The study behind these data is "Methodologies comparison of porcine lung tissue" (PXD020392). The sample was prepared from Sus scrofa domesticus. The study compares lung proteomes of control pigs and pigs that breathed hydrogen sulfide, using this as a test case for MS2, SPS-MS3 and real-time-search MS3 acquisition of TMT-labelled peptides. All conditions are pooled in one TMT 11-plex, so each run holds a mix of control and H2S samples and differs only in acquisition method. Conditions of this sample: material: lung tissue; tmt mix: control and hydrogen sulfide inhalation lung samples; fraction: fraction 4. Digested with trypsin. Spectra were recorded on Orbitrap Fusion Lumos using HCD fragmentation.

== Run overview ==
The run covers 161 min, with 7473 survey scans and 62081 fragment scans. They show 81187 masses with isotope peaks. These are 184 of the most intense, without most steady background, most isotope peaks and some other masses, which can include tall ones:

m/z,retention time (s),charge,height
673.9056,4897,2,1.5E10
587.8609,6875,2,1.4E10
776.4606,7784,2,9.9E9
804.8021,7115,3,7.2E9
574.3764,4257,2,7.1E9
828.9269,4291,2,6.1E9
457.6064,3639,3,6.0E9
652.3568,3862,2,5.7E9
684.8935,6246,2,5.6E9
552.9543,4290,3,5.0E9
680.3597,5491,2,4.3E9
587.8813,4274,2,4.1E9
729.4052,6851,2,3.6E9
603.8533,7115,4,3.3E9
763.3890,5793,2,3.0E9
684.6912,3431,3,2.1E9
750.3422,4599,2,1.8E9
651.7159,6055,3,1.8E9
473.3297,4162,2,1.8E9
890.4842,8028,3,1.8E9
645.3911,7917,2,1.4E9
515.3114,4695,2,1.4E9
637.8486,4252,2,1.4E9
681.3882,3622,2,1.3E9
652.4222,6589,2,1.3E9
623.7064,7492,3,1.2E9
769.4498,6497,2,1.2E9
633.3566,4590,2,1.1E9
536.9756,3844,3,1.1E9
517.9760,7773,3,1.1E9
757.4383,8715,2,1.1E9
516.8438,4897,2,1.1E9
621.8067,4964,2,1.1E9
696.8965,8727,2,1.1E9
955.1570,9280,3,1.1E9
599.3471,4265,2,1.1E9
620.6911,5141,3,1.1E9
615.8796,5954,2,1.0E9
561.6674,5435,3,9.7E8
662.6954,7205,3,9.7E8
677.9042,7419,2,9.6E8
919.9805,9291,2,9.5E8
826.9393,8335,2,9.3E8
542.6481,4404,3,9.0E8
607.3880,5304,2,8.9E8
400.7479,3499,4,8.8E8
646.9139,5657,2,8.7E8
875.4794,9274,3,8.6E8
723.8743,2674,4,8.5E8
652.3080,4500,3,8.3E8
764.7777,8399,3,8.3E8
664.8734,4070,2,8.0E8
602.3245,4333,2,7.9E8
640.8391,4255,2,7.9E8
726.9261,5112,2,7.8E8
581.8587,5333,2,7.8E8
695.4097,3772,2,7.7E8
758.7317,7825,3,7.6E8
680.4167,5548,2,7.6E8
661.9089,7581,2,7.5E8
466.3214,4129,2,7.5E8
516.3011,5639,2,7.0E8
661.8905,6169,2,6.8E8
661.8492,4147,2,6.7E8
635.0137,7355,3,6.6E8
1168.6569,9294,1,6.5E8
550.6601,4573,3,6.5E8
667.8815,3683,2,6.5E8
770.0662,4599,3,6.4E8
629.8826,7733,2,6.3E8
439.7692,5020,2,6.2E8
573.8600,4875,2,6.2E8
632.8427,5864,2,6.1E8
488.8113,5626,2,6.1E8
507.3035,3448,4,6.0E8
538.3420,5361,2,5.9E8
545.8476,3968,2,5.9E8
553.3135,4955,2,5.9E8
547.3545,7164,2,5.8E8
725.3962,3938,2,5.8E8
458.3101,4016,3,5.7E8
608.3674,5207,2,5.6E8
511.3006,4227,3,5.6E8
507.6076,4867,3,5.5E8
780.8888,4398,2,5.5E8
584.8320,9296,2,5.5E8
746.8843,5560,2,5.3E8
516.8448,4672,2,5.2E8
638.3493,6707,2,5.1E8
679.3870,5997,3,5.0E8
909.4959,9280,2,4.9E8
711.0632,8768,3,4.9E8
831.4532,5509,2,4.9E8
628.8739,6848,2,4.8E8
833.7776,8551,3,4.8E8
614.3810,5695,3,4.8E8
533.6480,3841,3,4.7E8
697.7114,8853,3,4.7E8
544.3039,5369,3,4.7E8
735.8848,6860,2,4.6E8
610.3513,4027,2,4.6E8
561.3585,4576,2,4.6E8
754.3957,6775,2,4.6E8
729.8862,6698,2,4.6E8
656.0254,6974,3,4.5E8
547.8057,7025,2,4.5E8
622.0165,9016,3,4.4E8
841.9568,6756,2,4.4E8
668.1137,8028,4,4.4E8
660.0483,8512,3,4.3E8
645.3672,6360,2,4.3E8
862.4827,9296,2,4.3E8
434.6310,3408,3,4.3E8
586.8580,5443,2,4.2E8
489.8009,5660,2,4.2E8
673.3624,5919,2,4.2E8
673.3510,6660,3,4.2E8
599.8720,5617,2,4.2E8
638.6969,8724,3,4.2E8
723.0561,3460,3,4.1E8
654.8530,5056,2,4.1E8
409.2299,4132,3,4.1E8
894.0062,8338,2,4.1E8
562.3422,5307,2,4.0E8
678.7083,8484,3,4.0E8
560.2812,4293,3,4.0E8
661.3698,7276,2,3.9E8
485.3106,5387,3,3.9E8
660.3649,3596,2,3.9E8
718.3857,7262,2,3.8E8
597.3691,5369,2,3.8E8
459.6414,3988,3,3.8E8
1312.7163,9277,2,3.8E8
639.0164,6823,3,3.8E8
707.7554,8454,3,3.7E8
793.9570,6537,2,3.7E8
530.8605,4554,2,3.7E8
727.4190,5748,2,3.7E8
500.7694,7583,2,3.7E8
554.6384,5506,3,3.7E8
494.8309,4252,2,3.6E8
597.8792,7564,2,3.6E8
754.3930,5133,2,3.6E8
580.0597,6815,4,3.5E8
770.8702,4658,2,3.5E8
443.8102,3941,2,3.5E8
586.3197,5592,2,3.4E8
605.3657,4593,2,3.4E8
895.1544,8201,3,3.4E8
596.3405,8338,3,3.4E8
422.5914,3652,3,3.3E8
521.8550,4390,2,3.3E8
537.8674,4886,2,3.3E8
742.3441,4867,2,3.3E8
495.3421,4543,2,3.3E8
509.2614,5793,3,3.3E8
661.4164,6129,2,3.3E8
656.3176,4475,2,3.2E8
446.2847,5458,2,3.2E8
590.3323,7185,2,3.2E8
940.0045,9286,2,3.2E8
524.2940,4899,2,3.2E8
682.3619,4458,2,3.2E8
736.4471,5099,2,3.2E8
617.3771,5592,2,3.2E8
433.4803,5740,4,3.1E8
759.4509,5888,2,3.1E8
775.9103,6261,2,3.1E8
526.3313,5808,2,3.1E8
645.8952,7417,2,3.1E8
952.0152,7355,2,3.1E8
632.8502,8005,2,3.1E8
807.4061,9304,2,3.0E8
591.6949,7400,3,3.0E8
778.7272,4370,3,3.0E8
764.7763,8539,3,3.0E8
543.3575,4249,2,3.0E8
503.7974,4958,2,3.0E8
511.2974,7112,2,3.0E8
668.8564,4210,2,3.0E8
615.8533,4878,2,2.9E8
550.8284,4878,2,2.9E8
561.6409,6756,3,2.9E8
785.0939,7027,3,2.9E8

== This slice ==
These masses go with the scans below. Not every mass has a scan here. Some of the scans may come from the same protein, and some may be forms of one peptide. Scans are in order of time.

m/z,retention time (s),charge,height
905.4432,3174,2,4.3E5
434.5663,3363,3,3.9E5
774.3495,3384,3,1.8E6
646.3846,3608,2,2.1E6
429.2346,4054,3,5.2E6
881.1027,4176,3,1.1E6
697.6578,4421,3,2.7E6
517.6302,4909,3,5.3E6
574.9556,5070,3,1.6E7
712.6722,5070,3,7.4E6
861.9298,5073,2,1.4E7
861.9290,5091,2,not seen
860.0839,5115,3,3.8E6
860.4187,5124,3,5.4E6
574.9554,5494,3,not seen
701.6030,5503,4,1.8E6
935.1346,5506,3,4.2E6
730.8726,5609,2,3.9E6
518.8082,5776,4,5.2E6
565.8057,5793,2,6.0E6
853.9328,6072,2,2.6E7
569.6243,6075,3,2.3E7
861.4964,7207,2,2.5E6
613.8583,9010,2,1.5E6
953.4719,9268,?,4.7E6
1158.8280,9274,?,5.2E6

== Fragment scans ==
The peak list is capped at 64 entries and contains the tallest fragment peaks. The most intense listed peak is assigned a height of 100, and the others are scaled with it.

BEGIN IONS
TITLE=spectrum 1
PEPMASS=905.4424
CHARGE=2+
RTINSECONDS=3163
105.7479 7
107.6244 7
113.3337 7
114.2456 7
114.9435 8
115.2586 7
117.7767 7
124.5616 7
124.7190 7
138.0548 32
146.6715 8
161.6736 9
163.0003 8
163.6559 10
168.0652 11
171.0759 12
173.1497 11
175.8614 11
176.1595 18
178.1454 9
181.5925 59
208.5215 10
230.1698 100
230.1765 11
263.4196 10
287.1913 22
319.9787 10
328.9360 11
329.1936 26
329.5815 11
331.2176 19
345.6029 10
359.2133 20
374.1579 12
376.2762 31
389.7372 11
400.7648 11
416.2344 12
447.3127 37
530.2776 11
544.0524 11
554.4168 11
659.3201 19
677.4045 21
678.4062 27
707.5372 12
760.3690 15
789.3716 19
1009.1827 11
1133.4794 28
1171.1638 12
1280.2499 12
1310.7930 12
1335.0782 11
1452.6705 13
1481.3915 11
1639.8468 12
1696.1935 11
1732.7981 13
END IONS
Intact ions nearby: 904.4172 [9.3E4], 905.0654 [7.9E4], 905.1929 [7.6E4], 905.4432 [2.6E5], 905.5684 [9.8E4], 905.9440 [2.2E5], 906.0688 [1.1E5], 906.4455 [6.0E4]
Best candidate: [TMT6plex]-EGGGEETEDTEAK[TMT6plex] 0.99
From: Rho GTPase activating protein 30 (ARHGAP30, A0A8D1XQ44)
Peak annotations: 230.1698 [whole tag], 331.2176 [a1], 359.2133 [b1], 376.2762 [y1], 416.2344 [b2], 447.3127 [y2], 530.2776 [b4], 659.3201 [b5], 677.4045 [y4], 1133.4794 [b9]

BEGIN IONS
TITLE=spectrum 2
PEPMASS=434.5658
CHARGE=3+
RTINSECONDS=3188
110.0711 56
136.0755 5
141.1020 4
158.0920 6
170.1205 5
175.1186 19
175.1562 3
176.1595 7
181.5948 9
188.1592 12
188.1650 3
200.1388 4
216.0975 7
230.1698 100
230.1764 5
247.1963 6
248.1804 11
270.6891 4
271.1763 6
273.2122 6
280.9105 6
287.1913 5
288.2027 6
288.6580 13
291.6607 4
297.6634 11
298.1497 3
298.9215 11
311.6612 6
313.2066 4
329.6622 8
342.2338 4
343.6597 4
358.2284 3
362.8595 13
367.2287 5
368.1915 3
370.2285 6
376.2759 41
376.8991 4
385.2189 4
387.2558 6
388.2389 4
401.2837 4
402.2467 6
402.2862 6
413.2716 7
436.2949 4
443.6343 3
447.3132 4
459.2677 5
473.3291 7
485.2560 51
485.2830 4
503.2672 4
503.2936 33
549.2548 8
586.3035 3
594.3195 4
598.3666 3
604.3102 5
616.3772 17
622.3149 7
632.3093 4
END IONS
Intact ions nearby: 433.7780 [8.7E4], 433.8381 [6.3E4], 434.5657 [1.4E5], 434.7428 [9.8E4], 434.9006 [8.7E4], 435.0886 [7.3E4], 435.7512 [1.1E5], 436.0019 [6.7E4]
Best candidate: [TMT6plex]-M[Oxidation]GDHLTNLR 0.99
From: Ferritin (A0A4X1VYT5)
Peak annotations: 110.0711 [immonium H], 158.0920 [y1-NH3], 175.1186 [y1], 230.1698 [whole tag], 271.1763 [y2-NH3], 288.2027 [y2], 343.6597 [b4^2+], 370.2285 [b2-CH4SO], 385.2189 [y3-NH3], 402.2467 [y3], 485.2560 [b3-CH4SO], 485.2830 [y4-H2O], 503.2936 [y4], 549.2548 [b3], 598.3666 [y5-H2O], 616.3772 [y5], 622.3149 [b4-CH4SO]

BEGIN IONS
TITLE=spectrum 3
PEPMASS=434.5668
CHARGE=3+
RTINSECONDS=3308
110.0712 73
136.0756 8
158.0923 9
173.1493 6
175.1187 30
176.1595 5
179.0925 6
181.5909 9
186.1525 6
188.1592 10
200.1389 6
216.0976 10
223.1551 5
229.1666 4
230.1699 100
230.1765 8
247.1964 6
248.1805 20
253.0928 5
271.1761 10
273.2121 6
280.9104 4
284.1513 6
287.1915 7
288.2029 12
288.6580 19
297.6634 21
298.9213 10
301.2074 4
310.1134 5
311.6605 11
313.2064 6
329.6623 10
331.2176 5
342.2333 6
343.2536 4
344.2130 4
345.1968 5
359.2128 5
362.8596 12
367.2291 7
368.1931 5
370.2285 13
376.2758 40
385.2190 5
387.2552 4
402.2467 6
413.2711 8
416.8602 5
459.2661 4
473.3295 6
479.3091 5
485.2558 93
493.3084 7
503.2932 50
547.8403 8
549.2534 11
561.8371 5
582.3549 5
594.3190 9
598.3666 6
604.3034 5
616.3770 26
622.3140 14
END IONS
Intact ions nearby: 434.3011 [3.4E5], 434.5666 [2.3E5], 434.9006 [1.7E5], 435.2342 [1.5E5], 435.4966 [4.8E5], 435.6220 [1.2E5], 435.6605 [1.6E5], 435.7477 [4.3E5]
The same precursor as scan 2, but 2 min later. Shared peaks include that scan's b3, y1, y2, y3, y4 and y5.
Best candidate: [TMT6plex]-M[Oxidation]GDHLTNLR 0.99
From: Ferritin (A0A4X1VYT5)
Peak annotations: 110.0712 [immonium H], 158.0923 [y1-NH3], 175.1187 [y1], 230.1699 [whole tag], 271.1761 [y2-NH3], 288.2029 [y2], 310.1134 [GDH internal], 370.2285 [b2-CH4SO], 385.2190 [y3-NH3], 402.2467 [y3], 485.2558 [b3-CH4SO], 503.2932 [y4], 549.2534 [b3], 598.3666 [y5-H2O], 616.3770 [y5], 622.3140 [b4-CH4SO]

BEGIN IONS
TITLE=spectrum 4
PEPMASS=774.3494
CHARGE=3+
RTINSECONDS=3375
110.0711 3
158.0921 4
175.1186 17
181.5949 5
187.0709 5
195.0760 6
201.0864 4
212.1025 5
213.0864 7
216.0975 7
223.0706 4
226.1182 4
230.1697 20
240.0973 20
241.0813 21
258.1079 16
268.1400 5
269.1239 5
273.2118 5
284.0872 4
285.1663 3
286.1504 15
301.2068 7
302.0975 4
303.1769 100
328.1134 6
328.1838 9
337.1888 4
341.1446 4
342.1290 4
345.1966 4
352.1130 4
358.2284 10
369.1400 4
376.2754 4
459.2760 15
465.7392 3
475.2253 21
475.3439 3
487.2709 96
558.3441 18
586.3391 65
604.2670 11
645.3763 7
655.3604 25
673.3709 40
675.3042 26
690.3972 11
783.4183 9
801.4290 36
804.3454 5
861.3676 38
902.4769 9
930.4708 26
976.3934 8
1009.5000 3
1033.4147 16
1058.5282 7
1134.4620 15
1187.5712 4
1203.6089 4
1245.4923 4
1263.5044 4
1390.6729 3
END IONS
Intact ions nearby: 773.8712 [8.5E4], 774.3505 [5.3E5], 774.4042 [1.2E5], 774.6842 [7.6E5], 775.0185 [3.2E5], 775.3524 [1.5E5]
Best candidate: [TMT6plex]-AGEVSQEQETGDGEAEGDQR 0.99
From: Rho GTPase activating protein 30 (ARHGAP30, A0A8D1XQ44)
Peak annotations: 158.0921 [y1-NH3], 175.1186 [y1], 187.0709 [GE internal], 201.0864 [EA internal], 216.0975 [SQ internal], 230.1697 [whole tag], 240.0973 [QE-H2O internal], 258.1079 [QE internal], 273.2118 [a1], 284.0872 [DGE-H2O internal], 285.1663 [y2-H2O], 286.1504 [y2-NH3], 301.2068 [b1], 302.0975 [DGE internal], 303.1769 [y2], 358.2284 [b2], 459.2760 [a3], 475.2253 [y4], 487.2709 [b3], 558.3441 [a4], 586.3391 [b4], 604.2670 [y5], 645.3763 [a5], 655.3604 [b5-H2O], 673.3709 [b5], 675.3042 [y6], 783.4183 [b6-H2O], 801.4290 [b6], 804.3454 [y7], 861.3676 [y8], 902.4769 [a7], 930.4708 [b7], 976.3934 [y9], 1033.4147 [y10], 1058.5282 [b8], 1134.4620 [y11], 1187.5712 [b9], 1245.4923 [y12-H2O], 1263.5044 [y12]

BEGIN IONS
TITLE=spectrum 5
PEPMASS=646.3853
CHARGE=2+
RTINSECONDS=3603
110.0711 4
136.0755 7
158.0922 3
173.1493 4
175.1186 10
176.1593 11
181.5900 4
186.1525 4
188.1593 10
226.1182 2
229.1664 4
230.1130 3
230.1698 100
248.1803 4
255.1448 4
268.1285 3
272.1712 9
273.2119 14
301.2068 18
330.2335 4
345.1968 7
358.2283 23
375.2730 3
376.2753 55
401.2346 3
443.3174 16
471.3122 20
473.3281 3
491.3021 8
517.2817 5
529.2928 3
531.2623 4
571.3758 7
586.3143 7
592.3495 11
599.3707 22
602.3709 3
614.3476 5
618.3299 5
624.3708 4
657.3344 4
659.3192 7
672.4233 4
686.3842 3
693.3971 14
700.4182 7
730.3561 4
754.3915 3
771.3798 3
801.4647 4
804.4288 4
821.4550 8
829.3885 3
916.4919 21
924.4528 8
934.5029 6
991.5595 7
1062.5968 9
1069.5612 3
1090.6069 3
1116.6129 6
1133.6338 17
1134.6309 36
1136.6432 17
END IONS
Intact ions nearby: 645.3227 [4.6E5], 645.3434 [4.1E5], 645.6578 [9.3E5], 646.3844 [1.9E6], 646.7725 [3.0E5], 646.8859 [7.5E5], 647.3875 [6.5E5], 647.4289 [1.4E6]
Best candidate: [TMT6plex]-AGLQTTDK[TMT6plex] 0.99
From: Arf-GAP domain and FG repeat-containing protein 1 (AGFG1, A0A8D0RDT1)
Peak annotations: 230.1130 [QT internal], 230.1698 [whole tag], 273.2119 [a1], 301.2068 [b1], 330.2335 [a2], 358.2283 [b2], 376.2753 [y1], 443.3174 [a3], 471.3122 [b3], 491.3021 [y2], 571.3758 [a4], 592.3495 [y3], 599.3707 [b4], 672.4233 [a5], 693.3971 [y4], 700.4182 [b5], 801.4647 [b6], 804.4288 [y5-NH3], 821.4550 [y5], 916.4919 [b7], 991.5595 [y7]

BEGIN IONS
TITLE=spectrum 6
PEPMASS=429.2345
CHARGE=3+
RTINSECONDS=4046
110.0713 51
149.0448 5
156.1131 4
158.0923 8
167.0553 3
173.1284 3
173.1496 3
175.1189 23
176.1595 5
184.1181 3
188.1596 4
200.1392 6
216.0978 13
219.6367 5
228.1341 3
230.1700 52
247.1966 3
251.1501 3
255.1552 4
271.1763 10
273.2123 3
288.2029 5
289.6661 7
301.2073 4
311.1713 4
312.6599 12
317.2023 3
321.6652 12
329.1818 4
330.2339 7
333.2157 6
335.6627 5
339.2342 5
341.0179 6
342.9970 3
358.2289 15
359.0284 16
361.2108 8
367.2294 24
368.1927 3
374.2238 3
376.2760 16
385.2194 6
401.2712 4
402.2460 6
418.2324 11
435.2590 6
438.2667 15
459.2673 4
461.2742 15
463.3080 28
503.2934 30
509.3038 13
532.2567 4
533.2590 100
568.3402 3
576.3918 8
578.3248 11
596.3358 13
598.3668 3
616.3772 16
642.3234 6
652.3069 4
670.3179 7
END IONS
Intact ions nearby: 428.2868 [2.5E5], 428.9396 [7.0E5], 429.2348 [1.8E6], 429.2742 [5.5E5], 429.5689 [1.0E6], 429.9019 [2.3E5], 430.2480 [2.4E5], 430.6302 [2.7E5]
Compared with scan 2, the neutral mass is about 15.99 Da lighter. Shared peaks include scan 2's y1, y2, y3, y4 and y5. Shifted by that mass, divided by the ion's charge: scan 2's b3 to 533.2590, b4^2+ to 335.6627.
Best candidate: [TMT6plex]-MGDHLTNLR 0.99
From: Ferritin (A0A4X1VYT5)
Peak annotations: 110.0713 [immonium H], 158.0923 [y1-NH3], 175.1189 [y1], 200.1392 [NL-CO internal], 216.0978 [TN internal], 228.1341 [NL internal], 230.1700 [whole tag], 251.1501 [HL internal], 271.1763 [y2-NH3], 288.2029 [y2], 311.1713 [LTN-H2O internal], 329.1818 [LTN internal], 333.2157 [a1], 335.6627 [b4^2+], 361.2108 [b1], 385.2194 [y3-NH3], 402.2460 [y3], 418.2324 [b2], 503.2934 [y4], 533.2590 [b3], 598.3668 [y5-H2O], 616.3772 [y5], 642.3234 [a4], 652.3069 [b4-H2O], 670.3179 [b4]

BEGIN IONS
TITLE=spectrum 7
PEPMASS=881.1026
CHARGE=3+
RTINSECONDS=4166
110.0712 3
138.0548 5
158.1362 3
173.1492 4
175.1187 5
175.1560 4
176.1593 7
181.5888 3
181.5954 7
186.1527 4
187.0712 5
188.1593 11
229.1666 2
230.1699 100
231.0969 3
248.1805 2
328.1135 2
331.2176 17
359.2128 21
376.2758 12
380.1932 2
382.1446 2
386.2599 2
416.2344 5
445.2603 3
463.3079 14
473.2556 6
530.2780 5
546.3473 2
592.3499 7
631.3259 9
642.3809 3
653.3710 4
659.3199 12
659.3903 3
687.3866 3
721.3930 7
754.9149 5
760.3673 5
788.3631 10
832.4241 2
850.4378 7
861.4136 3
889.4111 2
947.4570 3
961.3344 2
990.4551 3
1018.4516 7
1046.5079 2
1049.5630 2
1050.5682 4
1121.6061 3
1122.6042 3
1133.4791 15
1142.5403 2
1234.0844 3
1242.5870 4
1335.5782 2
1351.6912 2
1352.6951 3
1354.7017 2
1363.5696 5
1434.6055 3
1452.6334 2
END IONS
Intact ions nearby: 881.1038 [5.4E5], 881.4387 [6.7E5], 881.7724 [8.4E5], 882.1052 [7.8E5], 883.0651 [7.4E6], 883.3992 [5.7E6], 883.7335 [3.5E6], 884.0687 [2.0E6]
Compared with scan 1, this peptide measures about 831.42 Da heavier. Shared peaks include that scan's b1, b2, b4, b5, b9 and y1.
Best candidate: [TMT6plex]-EGGGEETEDTEAK[TMT6plex]EEESK[TMT6plex] 0.99
From: Rho GTPase activating protein 30 (ARHGAP30, A0A8D1XQ44)
Peak annotations: 230.1699 [whole tag], 331.2176 [a1], 359.2128 [b1], 376.2758 [y1], 416.2344 [b2], 445.2603 [a3], 463.3079 [y2], 473.2556 [b3], 530.2780 [b4], 592.3499 [y3], 631.3259 [a5], 659.3199 [b5], 659.3903 [TEAK[TMT6plex] internal], 687.3866 [EAK[TMT6plex]E internal], 721.3930 [y4], 754.9149 [y9^2+], 760.3673 [a6], 788.3631 [b6], 832.4241 [y5-H2O], 850.4378 [y5], 861.4136 [a7], 889.4111 [b7], 990.4551 [a8], 1018.4516 [b8], 1133.4791 [b9], 1335.5782 [a11], 1363.5696 [b11], 1434.6055 [b12]

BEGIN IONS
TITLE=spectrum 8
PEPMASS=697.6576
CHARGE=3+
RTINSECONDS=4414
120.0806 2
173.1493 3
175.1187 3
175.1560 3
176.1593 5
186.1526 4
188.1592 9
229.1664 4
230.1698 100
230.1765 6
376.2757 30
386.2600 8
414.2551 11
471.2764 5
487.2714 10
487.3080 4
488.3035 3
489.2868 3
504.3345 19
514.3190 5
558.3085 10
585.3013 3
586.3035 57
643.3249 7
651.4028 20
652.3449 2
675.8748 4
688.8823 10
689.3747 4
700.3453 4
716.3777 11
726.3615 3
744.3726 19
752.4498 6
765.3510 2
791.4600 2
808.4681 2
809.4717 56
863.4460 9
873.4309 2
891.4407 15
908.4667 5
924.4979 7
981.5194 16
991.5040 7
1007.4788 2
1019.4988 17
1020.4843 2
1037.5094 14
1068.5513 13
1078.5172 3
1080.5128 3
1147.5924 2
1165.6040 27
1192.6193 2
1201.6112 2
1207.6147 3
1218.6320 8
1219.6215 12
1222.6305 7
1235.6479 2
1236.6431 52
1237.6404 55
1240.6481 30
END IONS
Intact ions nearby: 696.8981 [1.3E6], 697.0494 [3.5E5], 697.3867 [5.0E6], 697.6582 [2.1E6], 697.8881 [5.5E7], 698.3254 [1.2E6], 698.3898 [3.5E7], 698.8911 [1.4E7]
Best candidate: [TMT6plex]-QEAPGQGDGEQAFQEDR 0.90
From: Rho GTPase activating protein 30 (ARHGAP30, A0A8D1XQ44)
Peak annotations: 120.0806 [immonium F], 175.1187 [y1], 230.1698 [whole tag], 487.2714 [b2], 558.3085 [b3], 765.3510 [y6]

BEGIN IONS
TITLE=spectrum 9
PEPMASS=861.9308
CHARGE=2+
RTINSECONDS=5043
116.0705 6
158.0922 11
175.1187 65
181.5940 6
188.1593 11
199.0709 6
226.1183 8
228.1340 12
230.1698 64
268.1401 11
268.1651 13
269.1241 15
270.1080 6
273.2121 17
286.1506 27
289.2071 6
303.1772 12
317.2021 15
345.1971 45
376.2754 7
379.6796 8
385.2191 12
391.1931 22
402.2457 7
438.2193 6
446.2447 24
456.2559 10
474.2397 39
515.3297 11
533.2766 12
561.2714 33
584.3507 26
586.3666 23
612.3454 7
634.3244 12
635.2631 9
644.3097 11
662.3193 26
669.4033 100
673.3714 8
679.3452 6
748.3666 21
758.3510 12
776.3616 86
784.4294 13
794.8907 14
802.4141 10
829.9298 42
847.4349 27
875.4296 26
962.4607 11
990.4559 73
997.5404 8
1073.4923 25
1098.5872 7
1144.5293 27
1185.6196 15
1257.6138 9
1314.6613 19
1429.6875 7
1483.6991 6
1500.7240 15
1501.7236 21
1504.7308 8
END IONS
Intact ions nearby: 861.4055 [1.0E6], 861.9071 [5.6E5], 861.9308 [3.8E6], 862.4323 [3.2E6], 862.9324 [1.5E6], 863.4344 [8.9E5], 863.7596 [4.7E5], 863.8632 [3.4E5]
Best candidate: [TMT6plex]-DESTNVDM[Oxidation]ALVQR 0.99
From: Annexin (A0A480XZU6)
Peak annotations: 158.0922 [y1-NH3], 175.1187 [y1], 228.1340 [VQ internal], 230.1698 [whole tag], 286.1506 [y2-NH3], 303.1772 [y2], 317.2021 [a1], 345.1971 [b1], 385.2191 [y3-NH3], 402.2457 [y3], 446.2447 [a2], 474.2397 [b2], 515.3297 [y4], 533.2766 [a3], 561.2714 [b3], 586.3666 [y5], 634.3244 [a4], 644.3097 [b4-H2O], 662.3193 [b4], 669.4033 [y6-CH4SO], 748.3666 [a5], 758.3510 [b5-H2O], 776.3616 [b5], 784.4294 [y7-CH4SO], 829.9298 [parent-CH4SO^2+], 847.4349 [a6], 875.4296 [b6], 962.4607 [a7], 990.4559 [b7], 997.5404 [y9-CH4SO], 1073.4923 [b8-CH4SO], 1098.5872 [y10-CH4SO], 1144.5293 [b9-CH4SO], 1185.6196 [y11-CH4SO], 1257.6138 [b10-CH4SO], 1314.6613 [y12-CH4SO]

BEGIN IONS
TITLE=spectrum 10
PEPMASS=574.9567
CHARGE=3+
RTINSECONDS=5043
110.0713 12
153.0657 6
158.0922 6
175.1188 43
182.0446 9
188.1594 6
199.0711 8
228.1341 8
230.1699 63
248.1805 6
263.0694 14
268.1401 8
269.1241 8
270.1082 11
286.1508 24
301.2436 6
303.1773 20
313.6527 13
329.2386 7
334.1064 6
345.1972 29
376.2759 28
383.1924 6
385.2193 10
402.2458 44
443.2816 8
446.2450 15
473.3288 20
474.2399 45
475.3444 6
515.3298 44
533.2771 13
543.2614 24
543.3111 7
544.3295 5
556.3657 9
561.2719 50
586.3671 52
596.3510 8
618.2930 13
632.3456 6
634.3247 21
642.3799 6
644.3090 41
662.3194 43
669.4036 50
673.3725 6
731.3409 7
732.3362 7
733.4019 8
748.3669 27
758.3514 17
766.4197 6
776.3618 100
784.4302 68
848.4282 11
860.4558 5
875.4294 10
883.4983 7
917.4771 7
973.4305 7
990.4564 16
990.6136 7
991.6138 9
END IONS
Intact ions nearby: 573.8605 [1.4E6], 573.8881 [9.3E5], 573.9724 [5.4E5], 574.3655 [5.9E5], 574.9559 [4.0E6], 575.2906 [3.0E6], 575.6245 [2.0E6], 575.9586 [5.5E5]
Same neutral mass as scan 9, in a different charge state and at about the same time. Shared peaks include scan 9's b5, b6, b7, y1, y2, y3, y4 and y5.
Best candidate: [TMT6plex]-DESTNVDM[Oxidation]ALVQR 0.99
From: Annexin (A0A480XZU6)
Peak annotations: 158.0922 [y1-NH3], 175.1188 [y1], 228.1341 [VQ internal], 230.1699 [whole tag], 263.0694 [DM[Oxidation] internal], 286.1508 [y2-NH3], 303.1773 [y2], 334.1064 [DM[Oxidation]A internal], 345.1972 [b1], 385.2193 [y3-NH3], 402.2458 [y3], 446.2450 [a2], 474.2399 [b2], 515.3298 [y4], 533.2771 [a3], 543.2614 [b3-H2O], 561.2719 [b3], 586.3671 [y5], 634.3247 [a4], 644.3090 [b4-H2O], 662.3194 [b4], 669.4036 [y6-CH4SO], 733.4019 [y6], 748.3669 [a5], 758.3514 [b5-H2O], 776.3618 [b5], 784.4302 [y7-CH4SO], 848.4282 [y7], 875.4294 [b6], 883.4983 [y8-CH4SO], 973.4305 [b7-NH3], 990.4564 [b7]

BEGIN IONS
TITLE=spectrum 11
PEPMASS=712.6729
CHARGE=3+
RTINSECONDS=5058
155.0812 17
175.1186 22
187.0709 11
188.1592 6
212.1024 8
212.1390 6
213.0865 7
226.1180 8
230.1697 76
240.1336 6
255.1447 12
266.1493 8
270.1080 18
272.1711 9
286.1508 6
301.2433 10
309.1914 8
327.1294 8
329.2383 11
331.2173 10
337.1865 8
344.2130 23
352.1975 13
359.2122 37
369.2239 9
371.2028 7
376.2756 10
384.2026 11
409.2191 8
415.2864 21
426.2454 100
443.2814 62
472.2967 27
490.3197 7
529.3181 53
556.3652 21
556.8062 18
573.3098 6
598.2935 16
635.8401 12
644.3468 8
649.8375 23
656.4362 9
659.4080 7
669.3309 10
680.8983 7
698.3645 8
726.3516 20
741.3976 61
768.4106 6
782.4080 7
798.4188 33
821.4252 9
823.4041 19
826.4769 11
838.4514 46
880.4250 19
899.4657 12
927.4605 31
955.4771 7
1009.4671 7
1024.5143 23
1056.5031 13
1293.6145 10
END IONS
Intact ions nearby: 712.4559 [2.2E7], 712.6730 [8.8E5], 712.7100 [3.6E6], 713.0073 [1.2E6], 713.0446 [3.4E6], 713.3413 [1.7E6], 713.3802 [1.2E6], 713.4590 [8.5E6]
Best candidate: [TMT6plex]-ELGPDGEEAEGPGAGDGPPR 0.99
From: Negative elongation factor E (A0A8D0Q2K0)
Peak annotations: 155.0812 [GP internal], 175.1186 [y1], 187.0709 [GE internal], 212.1024 [GPG internal], 213.0865 [PD internal], 226.1180 [PGA internal], 230.1697 [whole tag], 255.1447 [y2-NH3], 270.1080 [GPD internal], 272.1711 [y2], 327.1294 [GPDG internal], 331.2173 [a1], 352.1975 [y3-NH3], 359.2122 [b1], 369.2239 [y3], 409.2191 [y4-NH3], 426.2454 [y4], 472.2967 [b2], 529.3181 [b3], 598.2935 [y6], 669.3309 [y7], 726.3516 [y8], 741.3976 [b5], 798.4188 [b6], 823.4041 [y9], 880.4250 [y10], 899.4657 [a7], 927.4605 [b7], 1009.4671 [y11], 1056.5031 [b8]
Looks chimeric with: [TMT6plex]-VNPFRPGDGEPPAAAGAQR (3+), giving 443.2814 [b2], 573.3098 [y6], 644.3468 [y7], 838.4514 [y9], 1024.5143 [y11], 1293.6145 [y14]

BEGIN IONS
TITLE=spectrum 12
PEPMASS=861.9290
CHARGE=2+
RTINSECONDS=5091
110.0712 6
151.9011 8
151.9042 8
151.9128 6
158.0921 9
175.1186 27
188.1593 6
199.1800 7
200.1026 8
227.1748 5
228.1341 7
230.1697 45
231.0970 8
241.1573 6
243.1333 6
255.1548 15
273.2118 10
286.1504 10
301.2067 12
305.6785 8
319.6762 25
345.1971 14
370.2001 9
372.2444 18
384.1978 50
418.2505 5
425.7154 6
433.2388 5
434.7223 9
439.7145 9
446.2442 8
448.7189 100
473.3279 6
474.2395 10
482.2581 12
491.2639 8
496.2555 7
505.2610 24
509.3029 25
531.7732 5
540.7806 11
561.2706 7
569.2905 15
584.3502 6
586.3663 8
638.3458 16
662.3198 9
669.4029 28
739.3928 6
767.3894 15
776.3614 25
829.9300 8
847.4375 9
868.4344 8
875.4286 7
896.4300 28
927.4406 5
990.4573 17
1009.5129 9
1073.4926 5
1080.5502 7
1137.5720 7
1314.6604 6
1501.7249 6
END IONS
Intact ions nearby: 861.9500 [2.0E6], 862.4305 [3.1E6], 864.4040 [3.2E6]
Same precursor as scan 9. Shared peaks include scan 9's b2, b3, b4, b5, b6, b7, y1 and y5.
Best candidate: [TMT6plex]-DESTNVDM[Oxidation]ALVQR 0.99
From: Annexin (A0A480XZU6)
Peak annotations: 158.0921 [y1-NH3], 175.1186 [y1], 230.1697 [whole tag], 286.1504 [y2-NH3], 345.1971 [b1], 446.2442 [a2], 474.2395 [b2], 561.2706 [b3], 586.3663 [y5], 662.3198 [b4], 669.4029 [y6-CH4SO], 776.3614 [b5], 829.9300 [parent-CH4SO^2+], 847.4375 [a6], 875.4286 [b6], 990.4573 [b7], 1073.4926 [b8-CH4SO], 1314.6604 [y12-CH4SO]

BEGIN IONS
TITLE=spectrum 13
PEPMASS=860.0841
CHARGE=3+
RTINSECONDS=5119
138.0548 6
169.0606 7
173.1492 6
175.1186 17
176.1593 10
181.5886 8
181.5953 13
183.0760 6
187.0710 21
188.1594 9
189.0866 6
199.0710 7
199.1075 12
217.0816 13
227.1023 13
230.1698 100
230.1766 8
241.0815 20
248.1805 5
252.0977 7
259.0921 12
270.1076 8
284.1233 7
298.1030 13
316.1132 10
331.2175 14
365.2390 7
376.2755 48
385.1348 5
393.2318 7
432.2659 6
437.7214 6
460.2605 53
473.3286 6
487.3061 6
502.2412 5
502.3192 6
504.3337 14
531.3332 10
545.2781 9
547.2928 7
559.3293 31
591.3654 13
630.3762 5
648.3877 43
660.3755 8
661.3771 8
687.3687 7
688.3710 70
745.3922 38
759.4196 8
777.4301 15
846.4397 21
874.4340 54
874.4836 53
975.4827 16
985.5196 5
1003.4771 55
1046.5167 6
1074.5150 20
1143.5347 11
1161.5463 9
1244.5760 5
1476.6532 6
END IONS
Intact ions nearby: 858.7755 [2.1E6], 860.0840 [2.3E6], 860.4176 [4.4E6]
Best candidate: [TMT6plex]-TEVEGEEASEEGVEPEGSQK[TMT6plex] 0.99
From: Rho GTPase activating protein 30 (ARHGAP30, A0A8D1XQ44)
Peak annotations: 169.0606 [EG-H2O internal], 187.0710 [EG internal], 189.0866 [SE-CO internal], 199.0710 [SE-H2O internal], 199.1075 [EP-CO internal], 217.0816 [SE internal], 227.1023 [EP internal], 230.1698 [whole tag], 241.0815 [EE-H2O internal], 259.0921 [EE internal], 284.1233 [PEG internal], 298.1030 [EGE-H2O internal], 316.1132 [EGE internal], 331.2175 [b1], 376.2755 [y1], 432.2659 [a2], 460.2605 [b2], 487.3061 [y2-NH3], 504.3337 [y2], 531.3332 [a3], 559.3293 [b3], 591.3654 [y3], 630.3762 [y4-H2O], 648.3877 [y4], 660.3755 [a4], 688.3710 [b4], 745.3922 [b5], 759.4196 [y5-H2O], 777.4301 [y5], 846.4397 [a6], 874.4340 [b6], 874.4836 [y6], 975.4827 [a7], 985.5196 [y7-H2O], 1003.4771 [b7], 1046.5167 [a8], 1074.5150 [b8], 1143.5347 [b9-H2O], 1161.5463 [b9], 1476.6532 [b12]

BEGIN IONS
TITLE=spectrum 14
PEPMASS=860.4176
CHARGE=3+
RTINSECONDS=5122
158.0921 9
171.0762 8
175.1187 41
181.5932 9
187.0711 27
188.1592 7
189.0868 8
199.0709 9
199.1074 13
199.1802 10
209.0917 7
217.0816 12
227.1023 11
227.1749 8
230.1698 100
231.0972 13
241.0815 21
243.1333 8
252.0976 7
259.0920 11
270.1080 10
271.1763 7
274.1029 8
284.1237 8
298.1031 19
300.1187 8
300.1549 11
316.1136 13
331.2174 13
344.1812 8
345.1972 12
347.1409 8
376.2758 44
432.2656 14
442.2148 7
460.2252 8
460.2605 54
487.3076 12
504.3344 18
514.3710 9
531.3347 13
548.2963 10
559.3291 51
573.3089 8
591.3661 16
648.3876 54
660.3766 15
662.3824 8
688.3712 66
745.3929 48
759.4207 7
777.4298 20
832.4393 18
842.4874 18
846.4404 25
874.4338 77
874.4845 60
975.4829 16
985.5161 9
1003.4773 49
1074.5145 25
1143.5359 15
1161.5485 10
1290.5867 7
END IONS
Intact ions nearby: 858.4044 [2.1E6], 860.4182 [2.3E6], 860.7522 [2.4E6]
Best candidate: [TMT6plex]-TEVEGEEASEEGVEPEGSQK[TMT6plex] selected as M+1 0.99
From: Rho GTPase activating protein 30 (ARHGAP30, A0A8D1XQ44)
Peak annotations: 187.0711 [EG internal], 189.0868 [SE-CO internal], 199.0709 [SE-H2O internal], 199.1074 [EP-CO internal], 209.0917 [EP-H2O internal], 217.0816 [SE internal], 227.1023 [EP internal], 230.1698 [whole tag], 231.0972 [EE-CO internal], 241.0815 [EE-H2O internal], 259.0920 [EE internal], 274.1029 [EGS internal], 284.1237 [PEG internal], 298.1031 [EGE-H2O internal], 316.1136 [EGE internal], 331.2174 [b1], 376.2758 [y1], 432.2656 [a2], 460.2605 [b2], 487.3076 [y2-NH3], 504.3344 [y2], 531.3347 [a3], 559.3291 [b3], 591.3661 [y3], 648.3876 [y4], 660.3766 [a4], 688.3712 [b4], 745.3929 [b5], 759.4207 [y5-H2O], 777.4298 [y5], 846.4404 [a6], 874.4338 [b6], 874.4845 [y6], 975.4829 [a7], 985.5161 [y7-H2O], 1003.4773 [b7], 1074.5145 [b8], 1143.5359 [b9-H2O], 1161.5485 [b9], 1290.5867 [b10]

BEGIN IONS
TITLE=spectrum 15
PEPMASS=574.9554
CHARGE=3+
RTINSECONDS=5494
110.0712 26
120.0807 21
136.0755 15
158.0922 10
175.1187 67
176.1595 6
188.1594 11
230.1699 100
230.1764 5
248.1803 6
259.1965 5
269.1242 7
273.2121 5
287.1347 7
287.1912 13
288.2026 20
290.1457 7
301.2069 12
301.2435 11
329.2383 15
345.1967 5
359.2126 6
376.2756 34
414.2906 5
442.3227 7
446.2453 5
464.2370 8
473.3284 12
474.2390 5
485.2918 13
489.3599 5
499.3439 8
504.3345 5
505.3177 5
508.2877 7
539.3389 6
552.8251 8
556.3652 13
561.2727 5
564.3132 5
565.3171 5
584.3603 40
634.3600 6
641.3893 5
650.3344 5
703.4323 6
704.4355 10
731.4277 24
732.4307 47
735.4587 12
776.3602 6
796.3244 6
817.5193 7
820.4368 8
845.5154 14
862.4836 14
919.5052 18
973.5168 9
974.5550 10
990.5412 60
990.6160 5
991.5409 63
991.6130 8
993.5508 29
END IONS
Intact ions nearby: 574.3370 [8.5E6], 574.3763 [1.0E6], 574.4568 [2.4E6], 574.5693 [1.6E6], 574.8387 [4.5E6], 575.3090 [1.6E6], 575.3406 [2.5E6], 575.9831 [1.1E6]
Same neutral mass as scan 12, in a different charge state, but 7 min later. Recurring here: scan 12's b1, b2, b3, b5 and y1.
Best candidate: [TMT6plex]-DESTNVDM[Oxidation]ALVQR 0.90
From: Annexin (A0A480XZU6)
Peak annotations: 158.0922 [y1-NH3], 175.1187 [y1], 230.1699 [whole tag], 345.1967 [b1], 446.2453 [a2], 474.2390 [b2], 561.2727 [b3], 776.3602 [b5]

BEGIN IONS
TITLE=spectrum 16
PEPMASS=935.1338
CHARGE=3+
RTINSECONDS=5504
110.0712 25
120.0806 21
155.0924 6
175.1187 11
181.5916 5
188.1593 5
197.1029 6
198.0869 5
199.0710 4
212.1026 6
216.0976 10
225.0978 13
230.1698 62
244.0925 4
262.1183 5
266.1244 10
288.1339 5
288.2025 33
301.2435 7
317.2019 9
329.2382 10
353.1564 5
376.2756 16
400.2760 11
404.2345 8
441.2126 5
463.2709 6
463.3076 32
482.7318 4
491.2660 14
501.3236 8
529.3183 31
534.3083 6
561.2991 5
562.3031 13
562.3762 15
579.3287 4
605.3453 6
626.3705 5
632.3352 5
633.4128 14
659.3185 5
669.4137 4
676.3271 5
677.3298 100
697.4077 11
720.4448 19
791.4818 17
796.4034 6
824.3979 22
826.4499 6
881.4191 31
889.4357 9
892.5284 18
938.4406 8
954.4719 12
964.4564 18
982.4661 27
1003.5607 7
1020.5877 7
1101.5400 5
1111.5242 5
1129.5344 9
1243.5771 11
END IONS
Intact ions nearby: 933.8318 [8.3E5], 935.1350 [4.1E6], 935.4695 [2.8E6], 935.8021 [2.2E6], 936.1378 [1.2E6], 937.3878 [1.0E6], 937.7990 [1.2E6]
Best candidate: [TMT6plex]-SSSADFGTFNTSQSHQTASAVSK[TMT6plex] 0.99
From: Arf-GAP domain and FG repeat-containing protein 1 (AGFG1, A0A8D0RDT1)
Peak annotations: 110.0712 [immonium H], 120.0806 [immonium F], 197.1029 [SH-CO internal], 198.0869 [NT-H2O internal], 216.0976 [NT internal], 225.0978 [SH internal], 230.1698 [whole tag], 262.1183 [FN internal], 266.1244 [HQ internal], 317.2019 [b1], 353.1564 [QSH internal], 376.2756 [y1], 404.2345 [b2], 463.2709 [a3], 463.3076 [y2], 491.2660 [b3], 534.3083 [a4], 562.3031 [b4], 562.3762 [y3], 579.3287 [y9^2+], 633.4128 [y4], 659.3185 [b5-H2O], 677.3298 [b5], 720.4448 [y5], 791.4818 [y6], 796.4034 [a6], 824.3979 [b6], 881.4191 [b7], 892.5284 [y7], 954.4719 [a8], 964.4564 [b8-H2O], 982.4661 [b8], 1003.5607 [y8-NH3], 1020.5877 [y8], 1101.5400 [a9], 1111.5242 [b9-H2O], 1129.5344 [b9], 1243.5771 [b10]

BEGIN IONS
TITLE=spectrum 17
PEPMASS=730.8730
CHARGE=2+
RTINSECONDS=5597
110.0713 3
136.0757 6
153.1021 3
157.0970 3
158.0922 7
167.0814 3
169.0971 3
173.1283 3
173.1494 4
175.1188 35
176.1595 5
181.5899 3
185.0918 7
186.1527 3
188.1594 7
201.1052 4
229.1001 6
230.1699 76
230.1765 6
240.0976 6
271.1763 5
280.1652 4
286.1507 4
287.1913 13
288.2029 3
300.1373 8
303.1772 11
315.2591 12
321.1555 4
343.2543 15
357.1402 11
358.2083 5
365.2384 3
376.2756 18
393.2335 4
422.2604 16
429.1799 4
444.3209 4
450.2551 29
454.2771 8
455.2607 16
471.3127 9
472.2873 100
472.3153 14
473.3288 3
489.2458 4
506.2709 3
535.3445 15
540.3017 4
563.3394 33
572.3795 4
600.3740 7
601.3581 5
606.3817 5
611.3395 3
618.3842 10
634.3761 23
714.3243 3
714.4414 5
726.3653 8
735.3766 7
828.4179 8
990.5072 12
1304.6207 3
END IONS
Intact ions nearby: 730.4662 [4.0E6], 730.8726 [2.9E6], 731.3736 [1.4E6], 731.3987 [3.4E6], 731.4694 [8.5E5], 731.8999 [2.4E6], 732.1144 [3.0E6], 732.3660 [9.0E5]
Best candidate: [TMT6plex]-YFADTQPAYR 0.90
From: Volume-regulated anion channel subunit LRRC8A (A0A480XC03)
Peak annotations: 136.0757 [immonium Y], 158.0922 [y1-NH3], 175.1188 [y1], 230.1699 [whole tag], 321.1555 [y2-NH3], 365.2384 [a1], 393.2335 [b1], 489.2458 [y4-NH3], 506.2709 [y4], 540.3017 [b2], 611.3395 [b3], 726.3653 [b4], 735.3766 [y6]

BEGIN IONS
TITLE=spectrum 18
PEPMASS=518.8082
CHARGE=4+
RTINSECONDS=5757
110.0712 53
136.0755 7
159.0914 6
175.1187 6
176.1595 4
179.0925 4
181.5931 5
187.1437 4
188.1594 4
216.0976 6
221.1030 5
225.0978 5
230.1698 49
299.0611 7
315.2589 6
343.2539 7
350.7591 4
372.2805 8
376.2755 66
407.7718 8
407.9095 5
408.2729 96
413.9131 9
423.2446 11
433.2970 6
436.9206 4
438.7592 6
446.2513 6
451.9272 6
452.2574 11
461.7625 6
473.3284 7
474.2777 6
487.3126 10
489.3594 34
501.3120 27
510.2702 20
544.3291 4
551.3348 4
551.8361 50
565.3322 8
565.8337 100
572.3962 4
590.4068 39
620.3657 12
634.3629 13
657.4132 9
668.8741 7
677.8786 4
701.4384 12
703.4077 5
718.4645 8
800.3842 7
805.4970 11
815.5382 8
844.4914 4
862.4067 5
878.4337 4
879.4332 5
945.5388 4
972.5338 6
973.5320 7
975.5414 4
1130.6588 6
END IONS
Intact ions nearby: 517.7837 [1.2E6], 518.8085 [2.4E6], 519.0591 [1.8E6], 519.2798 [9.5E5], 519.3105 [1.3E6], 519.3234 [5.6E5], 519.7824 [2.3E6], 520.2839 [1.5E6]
Best candidate: [TMT6plex]-LK[TMT6plex]DWEHSQTLK[TMT6plex] 0.99
From: Macrophage scavenger receptor 1 (MSR1, A0A4X1TZ51)
Peak annotations: 110.0712 [immonium H], 159.0914 [immonium W], 216.0976 [SQ internal], 225.0978 [HS internal], 230.1698 [whole tag], 315.2589 [a1], 343.2539 [b1], 350.7591 [b2^2+], 376.2755 [y1], 408.2729 [b3^2+], 423.2446 [b6^3+], 452.2574 [b7^3+], 489.3594 [y2], 501.3120 [b4^2+], 565.8337 [b5^2+], 572.3962 [y3-H2O], 590.4068 [y3], 634.3629 [b6^2+], 668.8741 [b7-H2O^2+], 677.8786 [b7^2+], 701.4384 [y4-NH3], 718.4645 [y4], 805.4970 [y5], 815.5382 [b3], 1130.6588 [b5]

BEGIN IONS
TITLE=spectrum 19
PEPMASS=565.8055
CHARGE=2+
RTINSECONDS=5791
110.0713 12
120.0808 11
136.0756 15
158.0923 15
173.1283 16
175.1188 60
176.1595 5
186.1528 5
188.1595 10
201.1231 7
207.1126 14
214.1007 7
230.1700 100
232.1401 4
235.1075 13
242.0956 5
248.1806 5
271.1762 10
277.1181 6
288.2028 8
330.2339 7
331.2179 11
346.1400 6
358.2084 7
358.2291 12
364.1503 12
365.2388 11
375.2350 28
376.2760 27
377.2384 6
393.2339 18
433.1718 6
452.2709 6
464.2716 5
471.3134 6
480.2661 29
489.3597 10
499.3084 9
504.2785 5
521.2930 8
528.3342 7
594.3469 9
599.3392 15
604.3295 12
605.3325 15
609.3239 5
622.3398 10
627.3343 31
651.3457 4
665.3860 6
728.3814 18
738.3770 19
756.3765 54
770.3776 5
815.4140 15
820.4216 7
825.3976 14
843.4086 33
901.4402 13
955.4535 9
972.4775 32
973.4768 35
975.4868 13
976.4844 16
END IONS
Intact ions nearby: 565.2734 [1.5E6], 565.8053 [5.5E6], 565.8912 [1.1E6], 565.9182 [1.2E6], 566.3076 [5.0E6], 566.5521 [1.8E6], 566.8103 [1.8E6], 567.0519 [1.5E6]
Best candidate: [TMT6plex]-YSFESIR 0.99
From: Volume-regulated anion channel subunit LRRC8A (A0A480XC03)
Peak annotations: 120.0808 [immonium F], 136.0756 [immonium Y], 158.0923 [y1-NH3], 173.1283 [SI-CO internal], 175.1188 [y1], 201.1231 [SI internal], 207.1126 [SF-CO internal], 230.1700 [whole tag], 235.1075 [SF internal], 271.1762 [y2-NH3], 277.1181 [FE internal], 288.2028 [y2], 346.1400 [SFE-H2O internal], 358.2084 [y3-NH3], 364.1503 [SFE internal], 365.2388 [a1], 375.2350 [y3], 393.2339 [b1], 452.2709 [a2], 480.2661 [b2], 504.2785 [y4], 599.3392 [a3], 609.3239 [b3-H2O], 627.3343 [b3], 651.3457 [y5], 728.3814 [a4], 738.3770 [y6], 756.3765 [b4], 815.4140 [a5], 825.3976 [b5-H2O], 843.4086 [b5]

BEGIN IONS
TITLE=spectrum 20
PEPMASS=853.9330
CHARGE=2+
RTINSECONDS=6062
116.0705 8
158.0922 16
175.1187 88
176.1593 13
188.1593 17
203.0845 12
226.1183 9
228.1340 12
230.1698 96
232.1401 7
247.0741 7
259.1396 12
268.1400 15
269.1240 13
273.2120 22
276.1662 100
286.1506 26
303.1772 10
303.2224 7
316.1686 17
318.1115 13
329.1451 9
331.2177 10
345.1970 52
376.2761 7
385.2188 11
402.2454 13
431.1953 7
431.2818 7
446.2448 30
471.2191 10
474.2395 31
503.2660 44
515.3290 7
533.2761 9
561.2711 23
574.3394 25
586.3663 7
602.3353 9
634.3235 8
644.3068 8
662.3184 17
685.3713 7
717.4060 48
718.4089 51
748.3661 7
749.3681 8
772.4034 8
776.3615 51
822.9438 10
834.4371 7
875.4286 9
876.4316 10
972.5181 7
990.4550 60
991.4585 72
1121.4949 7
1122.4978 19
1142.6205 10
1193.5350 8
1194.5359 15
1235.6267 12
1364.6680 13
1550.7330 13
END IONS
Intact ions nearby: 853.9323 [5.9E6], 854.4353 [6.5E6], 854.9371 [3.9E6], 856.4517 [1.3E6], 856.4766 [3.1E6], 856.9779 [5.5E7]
Compared with scan 12, this peptide measures about 15.99 Da lighter. Shared peaks include scan 12's b2, b3, b4, b5, b6, b7, y1 and y5.
Best candidate: [TMT6plex]-DESTNVDMALVQR 0.99
From: Annexin (A0A480XZU6)
Peak annotations: 158.0922 [y1-NH3], 175.1187 [y1], 230.1698 [whole tag], 286.1506 [y2-NH3], 303.1772 [y2], 316.1686 [MAL internal], 318.1115 [DMA internal], 329.1451 [NVD internal], 345.1970 [b1], 385.2188 [y3-NH3], 402.2454 [y3], 431.1953 [DMAL internal], 446.2448 [a2], 474.2395 [b2], 515.3290 [y4], 533.2761 [a3], 561.2711 [b3], 586.3663 [y5], 634.3235 [a4], 644.3068 [b4-H2O], 662.3184 [b4], 717.4060 [y6], 748.3661 [a5], 776.3615 [b5], 875.4286 [b6], 990.4550 [b7], 991.4585 [b7 isotope], 1121.4949 [b8]

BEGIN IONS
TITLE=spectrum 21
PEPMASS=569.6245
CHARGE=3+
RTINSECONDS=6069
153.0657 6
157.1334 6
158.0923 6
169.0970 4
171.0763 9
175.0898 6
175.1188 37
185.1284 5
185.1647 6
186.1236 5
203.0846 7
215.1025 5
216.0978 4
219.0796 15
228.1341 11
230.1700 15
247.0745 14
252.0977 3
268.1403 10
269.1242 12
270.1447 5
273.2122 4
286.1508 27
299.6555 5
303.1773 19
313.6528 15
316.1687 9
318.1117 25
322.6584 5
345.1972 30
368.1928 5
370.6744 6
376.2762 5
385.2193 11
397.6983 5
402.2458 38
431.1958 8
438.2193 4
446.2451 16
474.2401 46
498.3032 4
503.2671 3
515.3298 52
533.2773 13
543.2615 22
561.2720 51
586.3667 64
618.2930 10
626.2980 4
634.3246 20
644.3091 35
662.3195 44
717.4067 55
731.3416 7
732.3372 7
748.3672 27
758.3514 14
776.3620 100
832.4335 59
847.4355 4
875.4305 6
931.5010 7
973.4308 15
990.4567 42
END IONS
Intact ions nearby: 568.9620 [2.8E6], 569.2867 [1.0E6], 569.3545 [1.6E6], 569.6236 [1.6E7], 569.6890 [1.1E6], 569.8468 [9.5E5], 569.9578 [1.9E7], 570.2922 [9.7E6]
Same neutral mass as scan 20, at another charge and at about the same time. Shared peaks include scan 20's b6, b7, y1, y2, y3, y4, y5 and y6.
Best candidate: [TMT6plex]-DESTNVDMALVQR 0.99
From: Annexin (A0A480XZU6)
Peak annotations: 157.1334 [AL-CO internal], 158.0923 [y1-NH3], 175.0898 [MA-CO internal], 175.1188 [y1], 185.1284 [AL internal], 203.0846 [MA internal], 215.1025 [VD internal], 216.0978 [TN internal], 219.0796 [DM-CO internal], 228.1341 [VQ internal], 230.1700 [whole tag], 247.0745 [DM internal], 286.1508 [y2-NH3], 303.1773 [y2], 316.1687 [MAL internal], 318.1117 [DMA internal], 345.1972 [b1], 385.2193 [y3-NH3], 402.2458 [y3], 431.1958 [DMAL internal], 446.2451 [a2], 474.2401 [b2], 498.3032 [y4-NH3], 515.3298 [y4], 533.2773 [a3], 543.2615 [b3-H2O], 561.2720 [b3], 586.3667 [y5], 634.3246 [a4], 644.3091 [b4-H2O], 662.3195 [b4], 717.4067 [y6], 748.3672 [a5], 758.3514 [b5-H2O], 776.3620 [b5], 832.4335 [y7], 847.4355 [a6], 875.4305 [b6], 931.5010 [y8], 973.4308 [b7-NH3], 990.4567 [b7]

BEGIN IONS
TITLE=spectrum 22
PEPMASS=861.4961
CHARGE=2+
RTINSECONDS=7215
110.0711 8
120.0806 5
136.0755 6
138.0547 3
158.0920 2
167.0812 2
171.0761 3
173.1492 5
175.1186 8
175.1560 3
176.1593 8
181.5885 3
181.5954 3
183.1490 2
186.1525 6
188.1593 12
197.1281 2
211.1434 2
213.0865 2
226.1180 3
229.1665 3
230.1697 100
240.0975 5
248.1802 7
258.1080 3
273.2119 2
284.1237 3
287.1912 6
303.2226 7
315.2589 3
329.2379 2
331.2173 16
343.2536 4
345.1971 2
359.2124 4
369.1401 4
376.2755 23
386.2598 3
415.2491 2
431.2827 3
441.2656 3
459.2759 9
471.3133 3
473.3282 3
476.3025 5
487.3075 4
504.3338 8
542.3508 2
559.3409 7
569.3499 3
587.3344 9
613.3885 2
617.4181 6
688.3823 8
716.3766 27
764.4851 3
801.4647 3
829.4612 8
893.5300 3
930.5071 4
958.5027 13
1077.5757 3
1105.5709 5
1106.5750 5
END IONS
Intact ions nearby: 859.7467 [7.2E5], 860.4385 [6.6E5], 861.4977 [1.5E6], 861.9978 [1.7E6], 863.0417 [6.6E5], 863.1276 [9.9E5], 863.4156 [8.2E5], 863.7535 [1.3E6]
Best candidate: [TMT6plex]-TQQEIEFLQK[TMT6plex] 0.99
From: Arf-GAP domain and FG repeat-containing protein 1 (AGFG1, A0A8D0RDT1)
Peak annotations: 120.0806 [immonium F], 230.1697 [whole tag], 303.2226 [a1], 331.2173 [b1], 376.2755 [y1], 431.2827 [a2], 441.2656 [b2-H2O], 459.2759 [b2], 487.3075 [y2-NH3], 504.3338 [y2], 559.3409 [a3], 587.3344 [b3], 617.4181 [y3], 688.3823 [a4], 716.3766 [b4], 764.4851 [y4], 801.4647 [a5], 829.4612 [b5], 893.5300 [y5], 930.5071 [a6], 958.5027 [b6], 1077.5757 [a7], 1105.5709 [b7], 1106.5750 [b7 isotope]

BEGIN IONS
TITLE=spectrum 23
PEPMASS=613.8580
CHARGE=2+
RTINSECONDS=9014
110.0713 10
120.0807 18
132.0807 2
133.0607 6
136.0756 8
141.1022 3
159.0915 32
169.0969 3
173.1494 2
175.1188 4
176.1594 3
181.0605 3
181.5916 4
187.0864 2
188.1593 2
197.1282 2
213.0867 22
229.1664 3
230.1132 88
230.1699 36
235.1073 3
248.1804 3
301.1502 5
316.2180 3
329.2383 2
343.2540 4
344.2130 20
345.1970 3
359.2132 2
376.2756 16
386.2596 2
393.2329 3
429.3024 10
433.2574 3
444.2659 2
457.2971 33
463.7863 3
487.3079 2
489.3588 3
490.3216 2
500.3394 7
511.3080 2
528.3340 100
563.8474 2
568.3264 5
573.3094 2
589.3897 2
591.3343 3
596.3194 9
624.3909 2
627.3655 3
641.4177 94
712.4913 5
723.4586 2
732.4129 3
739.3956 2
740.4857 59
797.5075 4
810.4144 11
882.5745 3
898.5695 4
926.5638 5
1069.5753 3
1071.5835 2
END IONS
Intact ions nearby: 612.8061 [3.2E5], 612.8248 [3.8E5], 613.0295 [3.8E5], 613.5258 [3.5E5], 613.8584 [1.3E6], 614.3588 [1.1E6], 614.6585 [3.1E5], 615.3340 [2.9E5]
Best candidate: [TMT6plex]-NLAIVWAPN 0.85; or [TMT6plex]-NLALVWAPN 0.10
From: Rho GTPase activating protein 30 (ARHGAP30, A0A8D1XQ44)
Peak annotations for the leading candidate: 133.0607 [y1], 141.1022 [AP-CO internal], 159.0915 [immonium W], 169.0969 [AP internal], 213.0867 [y2-NH3], 230.1132 [y2], 230.1699 [whole tag], 301.1502 [y3], 316.2180 [a1], 344.2130 [b1], 429.3024 [a2], 457.2971 [b2], 500.3394 [a3], 511.3080 [b3-NH3], 528.3340 [b3], 624.3909 [b4-NH3], 641.4177 [b4], 712.4913 [a5], 723.4586 [b5-NH3], 740.4857 [b5], 898.5695 [a6], 926.5638 [b6]

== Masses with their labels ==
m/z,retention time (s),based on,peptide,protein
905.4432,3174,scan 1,[TMT6plex]-EGGGEETEDTEAK[TMT6plex],ARHGAP30
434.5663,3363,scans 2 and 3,[TMT6plex]-M[Oxidation]GDHLTNLR,Ferritin (A0A4X1VYT5)
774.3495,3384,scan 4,[TMT6plex]-AGEVSQEQETGDGEAEGDQR,ARHGAP30
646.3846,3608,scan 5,[TMT6plex]-AGLQTTDK[TMT6plex],AGFG1
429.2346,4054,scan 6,[TMT6plex]-MGDHLTNLR,Ferritin (A0A4X1VYT5)
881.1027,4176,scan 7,[TMT6plex]-EGGGEETEDTEAK[TMT6plex]EEESK[TMT6plex],ARHGAP30
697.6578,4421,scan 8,[TMT6plex]-QEAPGQGDGEQAFQEDR,ARHGAP30
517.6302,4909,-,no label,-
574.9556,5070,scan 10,[TMT6plex]-DESTNVDM[Oxidation]ALVQR,Annexin (A0A480XZU6)
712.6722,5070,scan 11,[TMT6plex]-ELGPDGEEAEGPGAGDGPPR,Negative elongation factor E (A0A8D0Q2K0)
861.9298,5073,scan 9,[TMT6plex]-DESTNVDM[Oxidation]ALVQR,Annexin (A0A480XZU6)
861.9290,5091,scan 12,[TMT6plex]-DESTNVDM[Oxidation]ALVQR,Annexin (A0A480XZU6)
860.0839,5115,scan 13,[TMT6plex]-TEVEGEEASEEGVEPEGSQK[TMT6plex],ARHGAP30
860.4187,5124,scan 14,[TMT6plex]-TEVEGEEASEEGVEPEGSQK[TMT6plex] selected as M+1,ARHGAP30
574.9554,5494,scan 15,[TMT6plex]-DESTNVDM[Oxidation]ALVQR,Annexin (A0A480XZU6)
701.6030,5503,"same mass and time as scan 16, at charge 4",[TMT6plex]-SSSADFGTFNTSQSHQTASAVSK[TMT6plex],AGFG1
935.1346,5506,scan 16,[TMT6plex]-SSSADFGTFNTSQSHQTASAVSK[TMT6plex],AGFG1
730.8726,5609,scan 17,[TMT6plex]-YFADTQPAYR,Volume-regulated anion channel subunit LRRC8A (A0A480XC03)
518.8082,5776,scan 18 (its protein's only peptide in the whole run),[TMT6plex]-LK[TMT6plex]DWEHSQTLK[TMT6plex],MSR1 (rests on one peptide)
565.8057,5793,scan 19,[TMT6plex]-YSFESIR,Volume-regulated anion channel subunit LRRC8A (A0A480XC03)
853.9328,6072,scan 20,[TMT6plex]-DESTNVDMALVQR,Annexin (A0A480XZU6)
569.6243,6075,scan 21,[TMT6plex]-DESTNVDMALVQR,Annexin (A0A480XZU6)
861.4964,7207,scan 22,[TMT6plex]-TQQEIEFLQK[TMT6plex],AGFG1
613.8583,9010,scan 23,[TMT6plex]-NLAIVWAPN,ARHGAP30
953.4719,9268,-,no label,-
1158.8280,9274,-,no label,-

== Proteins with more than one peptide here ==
- Scans 1, 4, 7, 8, 13, 14 and 23: 6 peptides of Rho GTPase activating protein 30 (ARHGAP30, A0A8D1XQ44). These scans cover residues 168-176, 643-659, 682-701, 708-725 and 836-855 of its 1099 residues.
- Scans 5, 16 and 22: 3 peptides of Arf-GAP domain and FG repeat-containing protein 1 (AGFG1, A0A8D0RDT1). These scans cover residues 74-83, 315-337 and 343-350 of its 602 residues.
- Scans 17 and 19: 2 peptides of Volume-regulated anion channel subunit LRRC8A (A0A480XC03). These scans cover residues 9-18 and 351-357 of its 824 residues.